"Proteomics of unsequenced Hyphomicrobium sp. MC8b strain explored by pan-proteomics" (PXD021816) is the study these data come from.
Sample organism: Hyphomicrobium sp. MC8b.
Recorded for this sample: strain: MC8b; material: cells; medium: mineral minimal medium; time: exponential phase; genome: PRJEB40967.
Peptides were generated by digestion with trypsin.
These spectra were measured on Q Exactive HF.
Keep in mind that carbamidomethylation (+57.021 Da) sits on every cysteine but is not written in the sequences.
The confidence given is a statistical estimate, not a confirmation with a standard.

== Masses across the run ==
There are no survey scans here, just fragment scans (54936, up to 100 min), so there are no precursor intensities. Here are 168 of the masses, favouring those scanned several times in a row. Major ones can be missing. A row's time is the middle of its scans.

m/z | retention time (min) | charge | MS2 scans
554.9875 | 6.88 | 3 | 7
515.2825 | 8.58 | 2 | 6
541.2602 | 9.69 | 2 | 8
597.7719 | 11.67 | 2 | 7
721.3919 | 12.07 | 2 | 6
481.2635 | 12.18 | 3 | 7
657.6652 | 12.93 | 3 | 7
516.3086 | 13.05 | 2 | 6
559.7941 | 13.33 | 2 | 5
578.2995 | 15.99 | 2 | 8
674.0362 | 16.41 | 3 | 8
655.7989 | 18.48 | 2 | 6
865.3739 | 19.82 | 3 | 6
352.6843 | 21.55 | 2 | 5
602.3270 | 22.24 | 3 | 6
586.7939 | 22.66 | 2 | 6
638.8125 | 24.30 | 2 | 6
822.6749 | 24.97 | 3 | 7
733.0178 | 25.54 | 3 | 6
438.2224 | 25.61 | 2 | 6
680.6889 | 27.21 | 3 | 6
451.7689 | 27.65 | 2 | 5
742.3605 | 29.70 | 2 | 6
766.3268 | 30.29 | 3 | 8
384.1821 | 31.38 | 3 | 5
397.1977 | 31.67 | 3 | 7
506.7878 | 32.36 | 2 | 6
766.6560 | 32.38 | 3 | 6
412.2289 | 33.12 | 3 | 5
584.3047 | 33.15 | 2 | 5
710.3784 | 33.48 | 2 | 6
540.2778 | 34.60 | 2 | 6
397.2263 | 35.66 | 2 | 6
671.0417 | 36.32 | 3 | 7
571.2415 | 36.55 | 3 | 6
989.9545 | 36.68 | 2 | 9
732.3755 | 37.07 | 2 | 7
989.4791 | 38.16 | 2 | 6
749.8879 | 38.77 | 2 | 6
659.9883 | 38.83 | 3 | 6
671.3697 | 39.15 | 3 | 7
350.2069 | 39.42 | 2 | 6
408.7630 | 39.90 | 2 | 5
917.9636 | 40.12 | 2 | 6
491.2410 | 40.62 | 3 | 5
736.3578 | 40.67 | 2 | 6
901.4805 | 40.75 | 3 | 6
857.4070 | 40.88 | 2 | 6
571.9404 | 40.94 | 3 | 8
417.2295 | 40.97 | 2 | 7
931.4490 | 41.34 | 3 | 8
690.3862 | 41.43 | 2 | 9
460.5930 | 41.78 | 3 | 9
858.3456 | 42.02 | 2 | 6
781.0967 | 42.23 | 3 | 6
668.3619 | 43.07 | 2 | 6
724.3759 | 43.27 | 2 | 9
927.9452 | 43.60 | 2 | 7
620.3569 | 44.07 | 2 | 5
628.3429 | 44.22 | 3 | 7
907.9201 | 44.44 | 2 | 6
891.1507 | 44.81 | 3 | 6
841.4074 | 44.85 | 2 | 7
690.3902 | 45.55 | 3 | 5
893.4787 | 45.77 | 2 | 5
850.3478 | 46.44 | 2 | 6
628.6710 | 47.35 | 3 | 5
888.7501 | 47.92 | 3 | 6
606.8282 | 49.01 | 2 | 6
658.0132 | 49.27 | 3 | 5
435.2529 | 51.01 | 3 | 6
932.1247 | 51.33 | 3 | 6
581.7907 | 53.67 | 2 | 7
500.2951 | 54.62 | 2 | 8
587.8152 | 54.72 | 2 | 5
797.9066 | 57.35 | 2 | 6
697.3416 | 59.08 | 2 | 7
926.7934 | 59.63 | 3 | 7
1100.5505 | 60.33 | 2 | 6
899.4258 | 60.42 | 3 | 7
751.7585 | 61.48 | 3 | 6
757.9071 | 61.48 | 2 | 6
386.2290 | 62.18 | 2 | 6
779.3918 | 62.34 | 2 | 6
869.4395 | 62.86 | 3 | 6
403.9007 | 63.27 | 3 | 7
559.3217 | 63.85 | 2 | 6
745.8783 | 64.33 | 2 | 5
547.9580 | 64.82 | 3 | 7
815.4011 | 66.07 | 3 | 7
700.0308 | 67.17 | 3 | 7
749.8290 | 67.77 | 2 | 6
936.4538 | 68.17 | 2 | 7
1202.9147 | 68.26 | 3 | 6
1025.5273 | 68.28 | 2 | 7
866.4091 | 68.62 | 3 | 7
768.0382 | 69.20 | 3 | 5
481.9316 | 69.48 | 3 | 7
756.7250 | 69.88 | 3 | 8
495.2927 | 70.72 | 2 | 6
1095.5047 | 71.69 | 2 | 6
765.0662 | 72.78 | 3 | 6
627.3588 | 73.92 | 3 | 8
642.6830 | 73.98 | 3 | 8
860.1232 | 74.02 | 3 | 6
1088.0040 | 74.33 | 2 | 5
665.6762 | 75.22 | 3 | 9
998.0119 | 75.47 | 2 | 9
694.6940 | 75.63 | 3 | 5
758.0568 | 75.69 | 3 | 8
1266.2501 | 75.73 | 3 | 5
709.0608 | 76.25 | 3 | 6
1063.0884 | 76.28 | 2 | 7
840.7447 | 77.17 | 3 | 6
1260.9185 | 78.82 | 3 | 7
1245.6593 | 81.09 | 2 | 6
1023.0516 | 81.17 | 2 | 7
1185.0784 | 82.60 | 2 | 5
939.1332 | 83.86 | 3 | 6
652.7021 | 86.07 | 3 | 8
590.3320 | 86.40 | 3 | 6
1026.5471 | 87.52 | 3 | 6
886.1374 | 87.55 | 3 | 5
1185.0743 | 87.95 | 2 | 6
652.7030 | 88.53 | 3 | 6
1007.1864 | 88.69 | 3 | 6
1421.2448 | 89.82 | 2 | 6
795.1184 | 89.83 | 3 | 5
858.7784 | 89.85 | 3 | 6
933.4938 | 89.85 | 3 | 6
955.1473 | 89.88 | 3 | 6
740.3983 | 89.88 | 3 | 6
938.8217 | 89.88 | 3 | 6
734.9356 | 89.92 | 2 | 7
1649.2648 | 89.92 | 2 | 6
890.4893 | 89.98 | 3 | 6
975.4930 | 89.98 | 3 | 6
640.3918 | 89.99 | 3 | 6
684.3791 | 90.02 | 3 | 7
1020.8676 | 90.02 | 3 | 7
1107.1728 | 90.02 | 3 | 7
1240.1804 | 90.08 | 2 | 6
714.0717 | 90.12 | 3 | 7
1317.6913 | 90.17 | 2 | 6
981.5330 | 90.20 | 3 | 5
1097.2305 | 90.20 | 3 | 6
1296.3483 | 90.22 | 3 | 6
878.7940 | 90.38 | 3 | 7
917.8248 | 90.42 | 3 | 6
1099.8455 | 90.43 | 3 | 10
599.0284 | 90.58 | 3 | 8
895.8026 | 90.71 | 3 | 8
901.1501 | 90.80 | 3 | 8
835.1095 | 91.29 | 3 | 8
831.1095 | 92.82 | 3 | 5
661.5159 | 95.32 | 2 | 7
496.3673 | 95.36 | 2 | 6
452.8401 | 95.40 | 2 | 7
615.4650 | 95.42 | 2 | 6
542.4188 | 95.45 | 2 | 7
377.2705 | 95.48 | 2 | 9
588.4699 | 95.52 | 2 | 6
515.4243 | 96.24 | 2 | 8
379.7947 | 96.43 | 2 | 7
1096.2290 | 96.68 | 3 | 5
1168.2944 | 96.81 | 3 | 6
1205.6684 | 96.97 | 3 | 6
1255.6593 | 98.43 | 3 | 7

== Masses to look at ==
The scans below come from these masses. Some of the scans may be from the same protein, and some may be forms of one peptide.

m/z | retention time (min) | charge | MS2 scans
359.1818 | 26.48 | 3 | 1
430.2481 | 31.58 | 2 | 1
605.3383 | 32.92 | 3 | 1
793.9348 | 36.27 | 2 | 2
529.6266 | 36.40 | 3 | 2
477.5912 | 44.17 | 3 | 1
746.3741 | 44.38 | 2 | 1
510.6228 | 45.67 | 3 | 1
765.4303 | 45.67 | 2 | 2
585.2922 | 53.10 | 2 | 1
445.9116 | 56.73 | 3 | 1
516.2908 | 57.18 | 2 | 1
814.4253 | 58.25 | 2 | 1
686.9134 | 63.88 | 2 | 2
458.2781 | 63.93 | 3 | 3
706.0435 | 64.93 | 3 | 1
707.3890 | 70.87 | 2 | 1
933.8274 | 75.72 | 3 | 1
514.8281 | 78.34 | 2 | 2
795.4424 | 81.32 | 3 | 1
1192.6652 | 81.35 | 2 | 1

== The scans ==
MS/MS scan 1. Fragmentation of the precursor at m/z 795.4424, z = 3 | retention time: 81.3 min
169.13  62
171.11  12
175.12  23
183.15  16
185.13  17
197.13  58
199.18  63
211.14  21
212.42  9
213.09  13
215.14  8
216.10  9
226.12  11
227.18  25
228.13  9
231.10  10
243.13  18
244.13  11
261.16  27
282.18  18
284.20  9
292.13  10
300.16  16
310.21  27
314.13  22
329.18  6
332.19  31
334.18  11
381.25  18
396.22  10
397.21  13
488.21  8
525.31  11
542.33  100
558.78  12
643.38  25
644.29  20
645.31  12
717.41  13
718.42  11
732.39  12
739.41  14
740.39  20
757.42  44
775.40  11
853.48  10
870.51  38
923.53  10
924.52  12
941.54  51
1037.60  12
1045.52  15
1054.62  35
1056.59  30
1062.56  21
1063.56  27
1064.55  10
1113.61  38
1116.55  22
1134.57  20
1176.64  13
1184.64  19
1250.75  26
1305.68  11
Interpretation: ILEGYGVTETAPVLAINTPLANK, confident
Peak assignments: [(169.13, "internal PV-CO"), (183.15, "internal PL-CO"), (185.13, "internal LA"), (197.13, "internal PV"), (199.18, "a(2)"), (211.14, "internal PL"), (213.09, "internal TE-H2O"), (215.14, "internal LE-CO"), (216.10, "internal NT"), (227.18, "b(2)"), (228.13, "internal IN"), (231.10, "internal TE"), (243.13, "internal LE"), (244.13, "y(2)-NH3"), (261.16, "y(2)"), (282.18, "internal PLA"), (284.20, "internal VLA"), (300.16, "internal LEG"), (310.21, "internal PVL"), (329.18, "internal INT"), (332.19, "y(3)"), (381.25, "internal APVL"), (396.22, "internal PLAN"), (525.31, "y(5)-NH3"), (542.33, "y(5)"), (643.38, "y(6)"), (732.39, "b(7)"), (739.41, "y(7)-H2O"), (740.39, "y(7)-NH3"), (757.42, "y(7)"), (853.48, "y(8)-NH3"), (870.51, "y(8)"), (923.53, "y(9)-H2O"), (924.52, "y(9)-NH3"), (941.54, "y(9)"), (1037.60, "y(10)-NH3"), (1045.52, "b(10)-H2O"), (1054.62, "y(10)"), (1116.55, "b(11)-H2O"), (1134.57, "b(11)"), (1250.75, "y(12)")]

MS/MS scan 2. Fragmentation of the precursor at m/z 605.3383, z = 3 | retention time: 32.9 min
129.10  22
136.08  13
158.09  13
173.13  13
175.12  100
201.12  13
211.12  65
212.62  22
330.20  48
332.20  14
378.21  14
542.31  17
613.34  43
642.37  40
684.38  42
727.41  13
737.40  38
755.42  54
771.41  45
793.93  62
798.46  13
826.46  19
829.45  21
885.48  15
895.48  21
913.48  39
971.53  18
Interpretation: ARISNAAAASIETINRR, confident
Peak assignments: [(158.09, "y(1)-NH3"), (173.13, "internal IS-CO"), (175.12, "y(1)"), (201.12, "internal IS"), (211.12, "b(2)-NH3"), (330.20, "y(5)^2"), (378.21, "b(8)^2"), (542.31, "b(5)"), (613.34, "b(6)"), (642.37, "y(5)-NH3"), (684.38, "b(7)"), (737.40, "y(14)^2"), (755.42, "b(8)"), (771.41, "y(6)-NH3"), (793.93, "y(15)^2"), (798.46, "a(9)"), (826.46, "b(9)"), (895.48, "b(10)-H2O"), (913.48, "b(10)"), (971.53, "y(8)-NH3")]

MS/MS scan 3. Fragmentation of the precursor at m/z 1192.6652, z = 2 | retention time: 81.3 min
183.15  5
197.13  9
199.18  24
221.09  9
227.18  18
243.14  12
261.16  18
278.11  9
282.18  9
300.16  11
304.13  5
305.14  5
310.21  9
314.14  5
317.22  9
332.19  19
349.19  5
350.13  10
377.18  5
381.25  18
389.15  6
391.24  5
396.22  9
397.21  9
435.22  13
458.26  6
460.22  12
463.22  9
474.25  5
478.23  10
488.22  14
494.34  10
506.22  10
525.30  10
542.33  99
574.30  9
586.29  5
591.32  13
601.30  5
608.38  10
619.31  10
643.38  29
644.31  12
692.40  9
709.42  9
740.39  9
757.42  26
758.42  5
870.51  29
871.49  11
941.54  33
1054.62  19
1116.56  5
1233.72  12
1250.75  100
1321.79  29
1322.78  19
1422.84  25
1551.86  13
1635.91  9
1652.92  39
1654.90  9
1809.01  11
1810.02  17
The same neutral mass as scan 1, in a different charge state and at about the same time. Recurring here: that scan's y(3), y(5), y(6), y(7), y(8), y(9), y(10) and y(12).
Interpretation: ILEGYGVTETAPVLAINTPLANK, fairly confident
Peak assignments: [(197.13, "internal PV"), (199.18, "a(2)"), (221.09, "internal GY"), (227.18, "b(2)"), (243.14, "internal LE"), (261.16, "y(2)"), (278.11, "internal GYG"), (282.18, "internal PLA"), (300.16, "internal LEG"), (310.21, "internal PVL"), (332.19, "y(3)"), (350.13, "internal EGY"), (377.18, "internal GYGV"), (381.25, "internal APVL"), (396.22, "internal PLAN"), (463.22, "internal LEGY"), (494.34, "internal PVLAI"), (525.30, "y(5)-NH3"), (542.33, "y(5)"), (608.38, "internal PVLAIN"), (643.38, "y(6)"), (740.39, "y(7)-NH3"), (757.42, "y(7)"), (870.51, "y(8)"), (941.54, "y(9)"), (1054.62, "y(10)"), (1116.56, "b(11)-H2O"), (1233.72, "y(12)-NH3"), (1250.75, "y(12)"), (1321.79, "y(13)"), (1422.84, "y(14)"), (1551.86, "y(15)"), (1652.92, "y(16)"), (1809.01, "y(18)"), (1810.02, "y(18) 13C")]

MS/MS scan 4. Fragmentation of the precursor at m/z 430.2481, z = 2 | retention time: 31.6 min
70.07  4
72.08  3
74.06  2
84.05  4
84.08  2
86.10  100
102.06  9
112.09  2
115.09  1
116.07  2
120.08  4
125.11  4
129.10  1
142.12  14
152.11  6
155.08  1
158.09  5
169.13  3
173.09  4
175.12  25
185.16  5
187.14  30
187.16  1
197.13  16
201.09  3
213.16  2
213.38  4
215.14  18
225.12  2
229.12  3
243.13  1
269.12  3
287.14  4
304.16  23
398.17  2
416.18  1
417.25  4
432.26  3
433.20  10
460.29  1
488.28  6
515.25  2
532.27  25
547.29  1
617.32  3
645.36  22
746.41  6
Interpretation: LTIVEER, confident
Peak assignments: [(72.08, "immonium V"), (74.06, "immonium T"), (84.05, "immonium E-H2O"), (86.10, "immonium L/I"), (102.06, "immonium E"), (112.09, "immonium R-NH3"), (158.09, "y(1)-NH3"), (175.12, "y(1)"), (185.16, "internal IV-CO"), (187.14, "a(2)"), (197.13, "b(2)-H2O"), (213.16, "internal IV"), (215.14, "b(2)"), (229.12, "internal VE"), (287.14, "y(2)-NH3"), (304.16, "y(2)"), (416.18, "y(3)-NH3"), (433.20, "y(3)"), (515.25, "y(4)-NH3"), (532.27, "y(4)"), (645.36, "y(5)"), (746.41, "y(6)")]

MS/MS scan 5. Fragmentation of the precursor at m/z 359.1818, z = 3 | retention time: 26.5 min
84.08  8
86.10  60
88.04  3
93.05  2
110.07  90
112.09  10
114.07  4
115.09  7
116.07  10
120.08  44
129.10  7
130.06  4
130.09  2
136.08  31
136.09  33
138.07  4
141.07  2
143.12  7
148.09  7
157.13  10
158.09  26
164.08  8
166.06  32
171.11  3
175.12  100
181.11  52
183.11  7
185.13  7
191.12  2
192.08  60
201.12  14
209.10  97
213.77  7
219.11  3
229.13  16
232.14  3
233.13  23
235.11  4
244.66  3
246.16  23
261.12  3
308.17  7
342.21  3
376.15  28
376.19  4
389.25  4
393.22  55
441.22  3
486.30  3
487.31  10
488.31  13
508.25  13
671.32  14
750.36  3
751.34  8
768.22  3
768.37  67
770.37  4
Interpretation: VAHPYDFAR, confident
Peak assignments: [(88.04, "immonium D"), (110.07, "immonium H"), (112.09, "immonium R-NH3"), (120.08, "immonium F"), (136.08, "immonium Y"), (143.12, "a(2)"), (158.09, "y(1)-NH3"), (171.11, "b(2)"), (175.12, "y(1)"), (181.11, "internal AH-CO"), (191.12, "internal FA-CO"), (209.10, "internal AH"), (219.11, "internal FA"), (229.13, "y(2)-NH3"), (233.13, "internal PY-CO"), (246.16, "y(2)"), (261.12, "internal PY"), (308.17, "b(3)"), (376.15, "internal PYD"), (376.19, "y(3)-NH3"), (393.22, "y(3)"), (508.25, "y(4)"), (671.32, "y(5)"), (750.36, "y(6)-H2O"), (751.34, "y(6)-NH3"), (768.37, "y(6)")]

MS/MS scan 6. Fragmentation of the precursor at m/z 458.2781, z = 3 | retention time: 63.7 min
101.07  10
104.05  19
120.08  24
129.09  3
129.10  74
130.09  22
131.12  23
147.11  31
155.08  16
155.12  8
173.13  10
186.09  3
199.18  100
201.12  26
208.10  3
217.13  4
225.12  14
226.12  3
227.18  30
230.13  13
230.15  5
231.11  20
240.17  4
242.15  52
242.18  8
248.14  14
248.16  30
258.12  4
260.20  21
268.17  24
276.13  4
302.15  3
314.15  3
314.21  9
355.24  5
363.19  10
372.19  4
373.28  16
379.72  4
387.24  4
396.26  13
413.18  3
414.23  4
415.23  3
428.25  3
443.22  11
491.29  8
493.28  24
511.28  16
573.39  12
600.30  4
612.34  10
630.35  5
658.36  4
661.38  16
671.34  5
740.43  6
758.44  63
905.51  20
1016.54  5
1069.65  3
Interpretation: ILIQFPGLKDTK, confident
Peak assignments: [(101.07, "immonium Q"), (120.08, "immonium F"), (129.10, "y(1)-H2O"), (130.09, "y(1)-NH3"), (147.11, "y(1)"), (155.08, "internal PG"), (199.18, "a(2)"), (227.18, "b(2)"), (230.15, "y(2)-H2O"), (242.15, "internal IQ"), (248.14, "internal QF-CO"), (248.16, "y(2)"), (268.17, "internal PGL"), (276.13, "internal QF"), (302.15, "internal FPG"), (355.24, "internal LIQ"), (363.19, "y(3)"), (379.72, "y(7)^2"), (396.26, "internal PGLK"), (414.23, "internal GLKD"), (415.23, "internal FPGL"), (491.29, "y(4)"), (511.28, "internal PGLKD"), (612.34, "internal PGLKDT"), (661.38, "y(6)"), (740.43, "y(7)-H2O"), (758.44, "y(7)"), (905.51, "y(8)"), (1016.54, "y(9)-NH3")]

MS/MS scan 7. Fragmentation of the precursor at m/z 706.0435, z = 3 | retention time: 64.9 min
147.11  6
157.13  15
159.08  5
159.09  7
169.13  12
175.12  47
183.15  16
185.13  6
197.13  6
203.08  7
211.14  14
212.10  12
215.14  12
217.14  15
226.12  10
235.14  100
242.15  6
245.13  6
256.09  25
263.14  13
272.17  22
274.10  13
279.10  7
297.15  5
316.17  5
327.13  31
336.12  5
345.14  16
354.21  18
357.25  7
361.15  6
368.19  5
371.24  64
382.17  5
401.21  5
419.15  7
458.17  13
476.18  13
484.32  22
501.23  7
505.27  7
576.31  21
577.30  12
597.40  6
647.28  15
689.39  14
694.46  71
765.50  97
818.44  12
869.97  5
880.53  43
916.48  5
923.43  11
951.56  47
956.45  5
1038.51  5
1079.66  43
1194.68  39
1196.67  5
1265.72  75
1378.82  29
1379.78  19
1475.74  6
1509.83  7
Interpretation: not identified

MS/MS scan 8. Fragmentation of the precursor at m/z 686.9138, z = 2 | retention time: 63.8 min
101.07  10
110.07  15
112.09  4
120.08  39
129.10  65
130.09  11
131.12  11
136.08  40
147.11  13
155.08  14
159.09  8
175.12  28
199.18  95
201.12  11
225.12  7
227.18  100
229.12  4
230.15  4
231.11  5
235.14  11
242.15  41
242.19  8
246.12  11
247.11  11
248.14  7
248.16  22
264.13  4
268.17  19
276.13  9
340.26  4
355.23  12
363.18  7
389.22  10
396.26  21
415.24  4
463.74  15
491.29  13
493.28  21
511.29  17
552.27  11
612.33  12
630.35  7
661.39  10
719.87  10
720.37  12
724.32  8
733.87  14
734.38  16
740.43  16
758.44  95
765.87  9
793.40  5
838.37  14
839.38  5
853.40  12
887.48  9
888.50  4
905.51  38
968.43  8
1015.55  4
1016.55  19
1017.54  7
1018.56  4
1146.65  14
The same neutral mass as scan 6, in a different charge state and at about the same time. Shared peaks include scan 6's b(2), y(1), y(2), y(3), y(4), y(6), y(7) and y(8).
Interpretation: ILIQFPGLKDTK, confident
Peak assignments: [(101.07, "immonium Q"), (120.08, "immonium F"), (129.10, "y(1)-H2O"), (130.09, "y(1)-NH3"), (147.11, "y(1)"), (155.08, "internal PG"), (199.18, "a(2)"), (227.18, "b(2)"), (230.15, "y(2)-H2O"), (242.15, "internal IQ"), (242.19, "internal LK"), (248.14, "internal QF-CO"), (248.16, "y(2)"), (268.17, "internal PGL"), (276.13, "internal QF"), (340.26, "b(3)"), (355.23, "internal LIQ"), (363.18, "y(3)"), (389.22, "internal IQF"), (396.26, "internal PGLK"), (415.24, "internal FPGL"), (491.29, "y(4)"), (511.29, "internal PGLKD"), (612.33, "internal PGLKDT"), (661.39, "y(6)"), (740.43, "y(7)-H2O"), (758.44, "y(7)"), (905.51, "y(8)"), (1015.55, "y(9)-H2O"), (1146.65, "y(10)")]

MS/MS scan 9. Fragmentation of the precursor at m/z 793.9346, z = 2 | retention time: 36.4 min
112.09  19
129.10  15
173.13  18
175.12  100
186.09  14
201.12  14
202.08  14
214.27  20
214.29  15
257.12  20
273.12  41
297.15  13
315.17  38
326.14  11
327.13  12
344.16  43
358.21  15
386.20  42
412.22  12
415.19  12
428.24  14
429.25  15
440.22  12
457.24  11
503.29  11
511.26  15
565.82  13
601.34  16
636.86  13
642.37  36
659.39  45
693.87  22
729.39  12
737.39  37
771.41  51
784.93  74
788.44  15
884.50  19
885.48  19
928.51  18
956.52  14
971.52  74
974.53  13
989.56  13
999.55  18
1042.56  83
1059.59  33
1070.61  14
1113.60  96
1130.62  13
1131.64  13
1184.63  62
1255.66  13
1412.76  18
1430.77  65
Against scan 2, the neutral mass is about 227.14 Da lighter. The peaks in common include that scan's y(1) and y(14)^2. Moved by the same mass: scan 2's b(5) to 315.17 (b(3) here), b(6) to 386.20 (b(4) here), b(7) to 457.24 (b(5) here).
Interpretation: ISNAAAASIETINRR, confident
Peak assignments: [(112.09, "immonium R-NH3"), (173.13, "a(2)"), (175.12, "y(1)"), (186.09, "internal NA"), (201.12, "b(2)"), (202.08, "internal SN"), (257.12, "internal NAA"), (273.12, "internal SNA"), (297.15, "b(3)-H2O"), (315.17, "b(3)"), (344.16, "internal SNAA"), (358.21, "a(4)"), (386.20, "b(4)"), (428.24, "y(3)-NH3"), (429.25, "a(5)"), (457.24, "b(5)"), (511.26, "b(6)-NH3"), (565.82, "y(10)^2"), (601.34, "y(11)^2"), (636.86, "y(12)^2"), (642.37, "y(5)-NH3"), (659.39, "y(5)"), (693.87, "y(13)^2"), (737.39, "y(14)^2"), (771.41, "y(6)-NH3"), (784.93, "precursor-H2O^2"), (788.44, "y(6)"), (884.50, "y(7)-NH3"), (971.52, "y(8)-NH3"), (1042.56, "y(9)-NH3"), (1059.59, "y(9)"), (1113.60, "y(10)-NH3"), (1130.62, "y(10)"), (1184.63, "y(11)-NH3"), (1255.66, "y(12)-NH3"), (1412.76, "b(14)")]

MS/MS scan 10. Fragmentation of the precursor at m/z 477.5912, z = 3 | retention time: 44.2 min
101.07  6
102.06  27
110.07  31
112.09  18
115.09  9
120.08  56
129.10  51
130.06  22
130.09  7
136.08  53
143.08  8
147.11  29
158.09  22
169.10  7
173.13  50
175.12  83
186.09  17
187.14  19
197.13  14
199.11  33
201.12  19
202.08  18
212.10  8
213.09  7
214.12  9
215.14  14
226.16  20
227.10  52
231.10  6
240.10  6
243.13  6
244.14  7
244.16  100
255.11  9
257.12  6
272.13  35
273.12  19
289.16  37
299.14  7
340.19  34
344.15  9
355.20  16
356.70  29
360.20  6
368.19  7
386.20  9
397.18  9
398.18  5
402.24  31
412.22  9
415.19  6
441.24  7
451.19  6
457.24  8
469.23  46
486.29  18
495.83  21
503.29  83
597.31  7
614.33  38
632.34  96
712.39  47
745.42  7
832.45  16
Relative to scan 9, this peptide measures about 156.10 Da lighter. Shared peaks include scan 9's b(2), b(4), b(5) and y(1). Shifted by that mass: that scan's y(5) to 503.29 (y(4) here), y(6) to 632.34 (y(5) here).
Interpretation: ISNAAAASIETINR, confident
Peak assignments: [(102.06, "immonium E"), (112.09, "immonium R-NH3"), (158.09, "y(1)-NH3"), (173.13, "a(2)"), (175.12, "y(1)"), (201.12, "b(2)"), (214.12, "internal AAA"), (255.11, "internal SNA-H2O"), (257.12, "internal NAA"), (272.13, "y(2)-NH3"), (273.12, "internal SNA"), (289.16, "y(2)"), (344.15, "internal SNAA"), (368.19, "b(4)-H2O"), (386.20, "b(4)"), (402.24, "y(3)"), (457.24, "b(5)"), (503.29, "y(4)"), (614.33, "y(5)-H2O"), (632.34, "y(5)"), (745.42, "y(6)"), (832.45, "y(7)")]

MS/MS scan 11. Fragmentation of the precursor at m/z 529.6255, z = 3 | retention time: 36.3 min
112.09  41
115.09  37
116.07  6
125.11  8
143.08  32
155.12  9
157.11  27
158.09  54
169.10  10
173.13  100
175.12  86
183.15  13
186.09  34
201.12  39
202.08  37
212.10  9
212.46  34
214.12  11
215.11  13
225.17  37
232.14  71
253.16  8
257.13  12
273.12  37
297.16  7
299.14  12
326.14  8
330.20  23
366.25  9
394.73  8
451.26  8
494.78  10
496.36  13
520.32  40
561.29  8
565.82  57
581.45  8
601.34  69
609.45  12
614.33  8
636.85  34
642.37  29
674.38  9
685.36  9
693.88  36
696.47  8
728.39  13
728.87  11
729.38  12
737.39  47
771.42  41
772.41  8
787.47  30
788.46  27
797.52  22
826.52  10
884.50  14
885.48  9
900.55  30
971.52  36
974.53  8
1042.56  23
The same neutral mass as scan 9, in a different charge state and at about the same time. The peaks in common include scan 9's b(2), y(1), y(10)^2, y(11)^2, y(12)^2, y(13)^2 and y(14)^2.
Interpretation: ISNAAAASIETINRR, confident
Peak assignments: [(112.09, "immonium R-NH3"), (115.09, "internal AA-CO"), (143.08, "internal AA"), (157.11, "y(1)-H2O"), (158.09, "y(1)-NH3"), (173.13, "a(2)"), (175.12, "y(1)"), (186.09, "internal NA"), (201.12, "b(2)"), (202.08, "internal SN"), (214.12, "internal AAA"), (257.13, "internal NAA"), (273.12, "internal SNA"), (297.16, "b(3)-H2O"), (330.20, "y(5)^2"), (394.73, "y(6)^2"), (451.26, "y(7)^2"), (494.78, "y(8)^2"), (565.82, "y(10)^2"), (601.34, "y(11)^2"), (636.85, "y(12)^2"), (642.37, "y(5)-NH3"), (685.36, "y(13)-NH3^2"), (693.88, "y(13)^2"), (728.39, "y(14)-H2O^2"), (728.87, "y(14)-NH3^2"), (729.38, "y(14)-NH3^2 13C"), (737.39, "y(14)^2"), (771.42, "y(6)-NH3"), (884.50, "y(7)-NH3"), (971.52, "y(8)-NH3"), (1042.56, "y(9)-NH3")]
Likely also present: RIILLSEGR [z=2] - y(2) 232.14, b(4) 496.36, b(5) 609.45, y(6) 674.38, b(6) 696.47, y(7) 787.47, y(8) 900.55

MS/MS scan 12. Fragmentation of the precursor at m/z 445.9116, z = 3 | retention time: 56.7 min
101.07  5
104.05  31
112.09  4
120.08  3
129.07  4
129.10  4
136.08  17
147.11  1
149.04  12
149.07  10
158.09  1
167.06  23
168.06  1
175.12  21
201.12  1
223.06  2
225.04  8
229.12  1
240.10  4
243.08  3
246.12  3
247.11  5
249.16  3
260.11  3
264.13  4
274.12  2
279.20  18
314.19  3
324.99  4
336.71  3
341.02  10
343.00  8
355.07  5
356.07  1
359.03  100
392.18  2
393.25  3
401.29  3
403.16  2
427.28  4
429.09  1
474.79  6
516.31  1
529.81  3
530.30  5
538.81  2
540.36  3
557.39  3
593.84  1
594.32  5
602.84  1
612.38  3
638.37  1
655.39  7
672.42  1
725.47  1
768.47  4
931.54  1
Interpretation: MQQYLDLLRR, confident
Peak assignments: [(101.07, "immonium Q"), (104.05, "immonium M"), (112.09, "immonium R-NH3"), (136.08, "immonium Y"), (158.09, "y(1)-NH3"), (175.12, "y(1)"), (243.08, "b(2)-NH3"), (260.11, "b(2)"), (279.20, "y(4)^2"), (314.19, "y(2)-NH3"), (336.71, "y(5)^2"), (392.18, "internal YLD"), (393.25, "y(6)^2"), (427.28, "y(3)-NH3"), (474.79, "y(7)^2"), (529.81, "y(8)-H2O^2"), (530.30, "y(8)-NH3^2"), (538.81, "y(8)^2"), (540.36, "y(4)-NH3"), (557.39, "y(4)"), (593.84, "y(9)-H2O^2"), (594.32, "y(9)-NH3^2"), (602.84, "y(9)^2"), (655.39, "y(5)-NH3"), (672.42, "y(5)"), (768.47, "y(6)-NH3"), (931.54, "y(7)-NH3")]

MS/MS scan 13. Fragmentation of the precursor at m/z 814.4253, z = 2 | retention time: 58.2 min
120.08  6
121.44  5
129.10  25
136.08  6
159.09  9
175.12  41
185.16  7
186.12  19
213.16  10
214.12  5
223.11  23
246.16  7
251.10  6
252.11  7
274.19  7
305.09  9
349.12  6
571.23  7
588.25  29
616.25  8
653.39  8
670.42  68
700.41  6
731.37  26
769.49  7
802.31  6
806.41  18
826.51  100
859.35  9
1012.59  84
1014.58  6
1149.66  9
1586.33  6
Interpretation: SYNNHWGVPLTLAR, fairly confident
Peak assignments: [(136.08, "immonium Y"), (159.09, "immonium W"), (175.12, "y(1)"), (223.11, "a(2)"), (246.16, "y(2)"), (251.10, "b(2)"), (252.11, "internal NH"), (588.25, "a(5)"), (616.25, "b(5)"), (653.39, "y(6)-NH3"), (670.42, "y(6)"), (769.49, "y(7)"), (826.51, "y(8)"), (859.35, "b(7)"), (1012.59, "y(9)"), (1149.66, "y(10)")]

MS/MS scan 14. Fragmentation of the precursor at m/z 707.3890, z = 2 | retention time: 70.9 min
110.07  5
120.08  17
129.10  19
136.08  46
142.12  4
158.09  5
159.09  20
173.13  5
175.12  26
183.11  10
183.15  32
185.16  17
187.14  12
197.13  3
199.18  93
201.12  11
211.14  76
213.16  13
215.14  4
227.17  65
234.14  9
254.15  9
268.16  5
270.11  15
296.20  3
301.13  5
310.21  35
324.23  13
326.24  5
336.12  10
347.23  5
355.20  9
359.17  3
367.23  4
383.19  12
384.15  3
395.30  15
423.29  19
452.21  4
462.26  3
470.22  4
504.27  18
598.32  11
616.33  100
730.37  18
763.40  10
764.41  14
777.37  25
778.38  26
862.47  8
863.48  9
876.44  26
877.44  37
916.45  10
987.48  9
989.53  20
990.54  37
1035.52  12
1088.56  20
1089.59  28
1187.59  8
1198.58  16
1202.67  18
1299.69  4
Interpretation: IIVTAWNPGDLSK, confident
Peak assignments: [(129.10, "y(1)-H2O"), (159.09, "immonium W"), (199.18, "a(2)"), (227.17, "b(2)"), (234.14, "y(2)"), (270.11, "internal PGD"), (326.24, "b(3)"), (347.23, "y(3)"), (359.17, "internal TAW"), (383.19, "internal PGDL"), (384.15, "internal NPGD"), (462.26, "y(4)"), (470.22, "internal PGDLS"), (598.32, "y(6)-H2O"), (616.33, "y(6)"), (730.37, "y(7)"), (916.45, "y(8)"), (987.48, "y(9)"), (1187.59, "y(11)")]

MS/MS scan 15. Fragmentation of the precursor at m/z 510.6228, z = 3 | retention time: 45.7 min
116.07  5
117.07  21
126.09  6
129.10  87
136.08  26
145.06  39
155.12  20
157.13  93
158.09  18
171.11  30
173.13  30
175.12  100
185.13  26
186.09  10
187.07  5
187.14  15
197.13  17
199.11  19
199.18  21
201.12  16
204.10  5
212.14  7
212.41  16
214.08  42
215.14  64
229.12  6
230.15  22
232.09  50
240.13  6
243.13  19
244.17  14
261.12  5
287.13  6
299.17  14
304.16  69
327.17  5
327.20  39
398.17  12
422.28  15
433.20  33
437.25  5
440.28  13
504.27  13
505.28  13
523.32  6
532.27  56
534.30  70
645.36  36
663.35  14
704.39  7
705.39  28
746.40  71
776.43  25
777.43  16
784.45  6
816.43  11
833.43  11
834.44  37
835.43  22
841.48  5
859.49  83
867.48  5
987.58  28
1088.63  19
Compared with scan 4, this peptide measures about 670.36 Da heavier. The peaks in common include that scan's y(1), y(2), y(3), y(4), y(5) and y(6).
Interpretation: SGSLPTKLTIVEER, confident
Peak assignments: [(117.07, "a(2)"), (145.06, "b(2)"), (158.09, "y(1)-NH3"), (171.11, "internal PT-CO"), (173.13, "internal SL-CO"), (175.12, "y(1)"), (187.14, "internal LT-CO"), (197.13, "internal LT-H2O"), (199.11, "internal PT"), (201.12, "internal SL"), (204.10, "a(3)"), (212.14, "internal TK-H2O"), (214.08, "b(3)-H2O"), (215.14, "internal LT"), (229.12, "internal VE"), (230.15, "internal TK"), (232.09, "b(3)"), (287.13, "y(2)-NH3"), (304.16, "y(2)"), (327.17, "b(4)-H2O"), (327.20, "internal PTK"), (433.20, "y(3)"), (440.28, "internal LPTK"), (532.27, "y(4)"), (645.36, "y(5)"), (746.40, "y(6)"), (784.45, "b(8)"), (841.48, "y(7)-H2O"), (859.49, "y(7)"), (867.48, "b(9)-H2O"), (987.58, "y(8)"), (1088.63, "y(9)")]
Likely also present: EIIEPYVR [z=2] - b(2) 243.13, y(3) 437.25, y(4) 534.30, y(5) 663.35, y(6) 776.43

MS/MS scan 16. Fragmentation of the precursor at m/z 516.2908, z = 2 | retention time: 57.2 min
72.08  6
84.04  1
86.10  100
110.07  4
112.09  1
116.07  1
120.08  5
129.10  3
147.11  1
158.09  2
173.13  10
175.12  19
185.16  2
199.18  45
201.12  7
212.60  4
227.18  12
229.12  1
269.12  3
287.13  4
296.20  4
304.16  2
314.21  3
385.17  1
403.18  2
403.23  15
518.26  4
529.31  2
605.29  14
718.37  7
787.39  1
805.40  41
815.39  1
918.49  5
Interpretation: LLSLTEAER, confident
Peak assignments: [(84.04, "immonium E-H2O"), (86.10, "immonium L/I"), (112.09, "immonium R-NH3"), (158.09, "y(1)-NH3"), (173.13, "internal LS-CO"), (175.12, "y(1)"), (199.18, "a(2)"), (201.12, "internal LS"), (227.18, "b(2)"), (287.13, "y(2)-NH3"), (296.20, "b(3)-H2O"), (304.16, "y(2)"), (314.21, "b(3)"), (605.29, "y(5)"), (718.37, "y(6)"), (787.39, "y(7)-H2O"), (805.40, "y(7)"), (918.49, "y(8)")]

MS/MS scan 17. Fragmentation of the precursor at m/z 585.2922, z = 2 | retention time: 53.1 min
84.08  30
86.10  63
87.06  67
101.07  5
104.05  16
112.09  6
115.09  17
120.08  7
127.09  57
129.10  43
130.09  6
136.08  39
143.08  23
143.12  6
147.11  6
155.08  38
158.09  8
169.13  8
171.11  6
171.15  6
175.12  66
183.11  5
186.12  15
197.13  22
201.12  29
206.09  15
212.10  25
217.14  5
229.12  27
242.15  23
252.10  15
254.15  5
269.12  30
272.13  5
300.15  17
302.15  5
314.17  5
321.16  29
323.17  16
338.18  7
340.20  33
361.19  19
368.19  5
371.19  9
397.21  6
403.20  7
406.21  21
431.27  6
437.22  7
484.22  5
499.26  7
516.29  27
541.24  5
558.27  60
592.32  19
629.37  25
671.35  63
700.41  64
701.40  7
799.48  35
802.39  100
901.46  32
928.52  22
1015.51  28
Interpretation: GPNVMLGYYR, confident
Peak assignments: [(86.10, "immonium L/I"), (87.06, "immonium N"), (104.05, "immonium M"), (112.09, "immonium R-NH3"), (127.09, "a(2)"), (136.08, "immonium Y"), (143.12, "internal LG-CO"), (155.08, "b(2)"), (158.09, "y(1)-NH3"), (171.11, "internal LG"), (175.12, "y(1)"), (212.10, "internal PN"), (252.10, "b(3)-NH3"), (269.12, "b(3)"), (302.15, "internal MLG"), (321.16, "y(2)-NH3"), (338.18, "y(2)"), (340.20, "a(4)"), (368.19, "b(4)"), (484.22, "y(3)-NH3"), (541.24, "y(4)-NH3"), (558.27, "y(4)"), (671.35, "y(5)"), (802.39, "y(6)"), (901.46, "y(7)"), (1015.51, "y(8)")]

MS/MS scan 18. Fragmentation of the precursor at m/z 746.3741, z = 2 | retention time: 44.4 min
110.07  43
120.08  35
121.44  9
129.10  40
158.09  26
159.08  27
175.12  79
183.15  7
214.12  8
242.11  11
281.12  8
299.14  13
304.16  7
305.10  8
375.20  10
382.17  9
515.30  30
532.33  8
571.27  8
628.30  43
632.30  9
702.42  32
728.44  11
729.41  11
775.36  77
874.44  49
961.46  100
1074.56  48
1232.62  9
Interpretation: TGTGTLSVFGHQMR, confident
Peak assignments: [(110.07, "immonium H"), (120.08, "immonium F"), (158.09, "y(1)-NH3"), (159.08, "b(2)"), (175.12, "y(1)"), (242.11, "b(3)-H2O"), (299.14, "b(4)-H2O"), (571.27, "y(4)"), (628.30, "y(5)"), (775.36, "y(6)"), (874.44, "y(7)"), (961.46, "y(8)"), (1074.56, "y(9)"), (1232.62, "y(11)")]

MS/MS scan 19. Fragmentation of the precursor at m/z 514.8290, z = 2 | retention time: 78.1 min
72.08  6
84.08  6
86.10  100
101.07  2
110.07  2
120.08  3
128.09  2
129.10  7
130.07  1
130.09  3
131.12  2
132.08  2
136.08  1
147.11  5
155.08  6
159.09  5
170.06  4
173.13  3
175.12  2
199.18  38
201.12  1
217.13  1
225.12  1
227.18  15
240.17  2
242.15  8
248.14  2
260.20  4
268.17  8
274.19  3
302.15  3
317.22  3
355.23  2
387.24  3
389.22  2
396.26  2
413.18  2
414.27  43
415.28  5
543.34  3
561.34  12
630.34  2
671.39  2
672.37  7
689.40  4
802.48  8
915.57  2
Relative to scan 6, the neutral mass is about 344.17 Da lighter. Recurring here: that scan's b(2) and y(1). Shifted by that mass: that scan's y(6) to 317.22 (y(3) here), y(7) to 414.27 (y(4) here), y(8) to 561.34 (y(5) here).
Interpretation: ILIQFPGLK, confident
Peak assignments: [(84.08, "immonium K-NH3"), (86.10, "immonium L/I"), (101.07, "immonium Q"), (120.08, "immonium F"), (129.10, "y(1)-H2O"), (130.09, "y(1)-NH3"), (147.11, "y(1)"), (155.08, "internal PG"), (199.18, "a(2)"), (227.18, "b(2)"), (242.15, "internal IQ"), (260.20, "y(2)"), (268.17, "internal PGL"), (302.15, "internal FPG"), (317.22, "y(3)"), (355.23, "internal LIQ"), (389.22, "internal IQF"), (396.26, "y(4)-H2O"), (414.27, "y(4)"), (561.34, "y(5)"), (672.37, "y(6)-NH3"), (689.40, "y(6)"), (802.48, "y(7)"), (915.57, "y(8)")]

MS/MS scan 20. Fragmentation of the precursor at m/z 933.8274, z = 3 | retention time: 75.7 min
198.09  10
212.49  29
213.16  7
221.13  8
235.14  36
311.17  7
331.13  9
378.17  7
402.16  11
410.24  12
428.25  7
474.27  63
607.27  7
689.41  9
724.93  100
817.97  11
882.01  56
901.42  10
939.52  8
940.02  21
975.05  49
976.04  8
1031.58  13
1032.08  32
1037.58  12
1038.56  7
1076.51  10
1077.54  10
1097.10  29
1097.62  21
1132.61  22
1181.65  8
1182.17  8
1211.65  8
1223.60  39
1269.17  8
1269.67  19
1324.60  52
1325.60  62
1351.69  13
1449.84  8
Interpretation: VYDGTAMIADKADAPVIPVRID(me)GLER, doubtful; VYDGTAMIADKADAPVIPVR(me)IDGLER, doubtful
Peak assignments for the leading candidate: [(213.16, "internal VI"), (235.14, "a(2)"), (378.17, "b(3)"), (474.27, "y(4)"), (607.27, "b(6)"), (689.41, "y(12)^2"), (724.93, "y(13)^2"), (817.97, "y(15)^2"), (882.01, "y(16)^2"), (939.52, "y(17)^2"), (975.05, "y(18)^2"), (1031.58, "y(19)^2"), (1097.10, "y(20)^2"), (1132.61, "y(21)^2"), (1211.65, "y(23)^2"), (1269.17, "y(24)^2"), (1269.67, "y(24)^2 13C")]

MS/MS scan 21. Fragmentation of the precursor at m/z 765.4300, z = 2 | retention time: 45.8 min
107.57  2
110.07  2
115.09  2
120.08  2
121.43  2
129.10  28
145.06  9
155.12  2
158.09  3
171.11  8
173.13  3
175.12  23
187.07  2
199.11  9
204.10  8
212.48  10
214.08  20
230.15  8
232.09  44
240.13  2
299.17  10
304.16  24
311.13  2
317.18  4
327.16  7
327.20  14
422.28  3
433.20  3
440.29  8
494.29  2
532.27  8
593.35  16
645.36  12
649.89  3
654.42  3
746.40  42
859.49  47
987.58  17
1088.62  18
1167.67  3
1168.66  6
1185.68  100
Same neutral mass as scan 15, in a different charge state and at about the same time. Recurring here: that scan's y(2), y(3), y(4), y(5), y(6), y(7), y(8) and y(9).
Interpretation: SGSLPTKLTIVEER, confident
Peak assignments: [(145.06, "b(2)"), (158.09, "y(1)-NH3"), (171.11, "internal PT-CO"), (175.12, "y(1)"), (199.11, "internal PT"), (204.10, "a(3)"), (214.08, "b(3)-H2O"), (230.15, "internal TK"), (232.09, "b(3)"), (304.16, "y(2)"), (327.16, "b(4)-H2O"), (327.20, "internal PTK"), (433.20, "y(3)"), (440.29, "internal LPTK"), (494.29, "y(8)^2"), (532.27, "y(4)"), (593.35, "y(10)^2"), (645.36, "y(5)"), (649.89, "y(11)^2"), (654.42, "internal PTKLTI"), (746.40, "y(6)"), (859.49, "y(7)"), (987.58, "y(8)"), (1088.62, "y(9)"), (1167.67, "y(10)-H2O"), (1168.66, "y(10)-NH3"), (1185.68, "y(10)")]

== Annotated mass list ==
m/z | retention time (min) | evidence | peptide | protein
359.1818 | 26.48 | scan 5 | VAHPYDFAR | Acylglycerophosphoethanolamine acyltransferase (N0BG34)
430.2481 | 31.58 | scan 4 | LTIVEER | secD
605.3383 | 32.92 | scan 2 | ARISNAAAASIETINRR | secD
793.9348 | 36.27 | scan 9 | ISNAAAASIETINRR | secD
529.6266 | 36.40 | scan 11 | ISNAAAASIETINRR | secD
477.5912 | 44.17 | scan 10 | ISNAAAASIETINR | secD
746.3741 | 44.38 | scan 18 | TGTGTLSVFGHQMR | thyA
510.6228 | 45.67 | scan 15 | SGSLPTKLTIVEER | a variant or close relative of secD
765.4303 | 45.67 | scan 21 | SGSLPTKLTIVEER | a variant or close relative of secD
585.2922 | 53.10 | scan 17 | GPNVMLGYYR | Acylglycerophosphoethanolamine acyltransferase (N0BG34)
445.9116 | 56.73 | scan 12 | MQQYLDLLRR | thyA
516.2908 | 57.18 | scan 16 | LLSLTEAER | -
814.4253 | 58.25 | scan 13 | SYNNHWGVPLTLAR | murF
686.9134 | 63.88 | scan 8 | ILIQFPGLKDTK | a variant or close relative of secD
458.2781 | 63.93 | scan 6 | ILIQFPGLKDTK | a variant or close relative of secD
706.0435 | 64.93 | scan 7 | not assigned | -
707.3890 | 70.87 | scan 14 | IIVTAWNPGDLSK | thyA
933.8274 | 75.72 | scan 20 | VYDGTAMIADKADAPVIPVRID(me)GLER (only a guess) | Acylglycerophosphoethanolamine acyltransferase (N0BG34), if the peptide is right
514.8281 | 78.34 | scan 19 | ILIQFPGLK | a variant or close relative of secD
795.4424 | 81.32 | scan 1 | ILEGYGVTETAPVLAINTPLANK | Acylglycerophosphoethanolamine acyltransferase (N0BG34)
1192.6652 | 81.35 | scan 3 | ILEGYGVTETAPVLAINTPLANK | Acylglycerophosphoethanolamine acyltransferase (N0BG34)

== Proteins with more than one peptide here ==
- Scans 1, 3, 5 and 17: 3 peptides of Acylglycerophosphoethanolamine acyltransferase (HYPDE_36943, N0BG34, Hyphomicrobium denitrificans). These scans cover residues 894-902, 929-951 and 982-991 of its 1148 residues. Scan 20 may belong here too.
- Scans 2, 4, 6, 8, 9, 10, 11, 15, 19 and 21: 7 peptides of Protein translocase subunit SecD (secD, A0A1I7NEF8, Hyphomicrobium facile) or of its close relatives.
- Scans 12, 14 and 18: 3 peptides of Thymidylate synthase (thyA, A0A1I7NPR2, Hyphomicrobium facile). These scans cover residues 1-10, 22-35 and 128-140 of its 264 residues.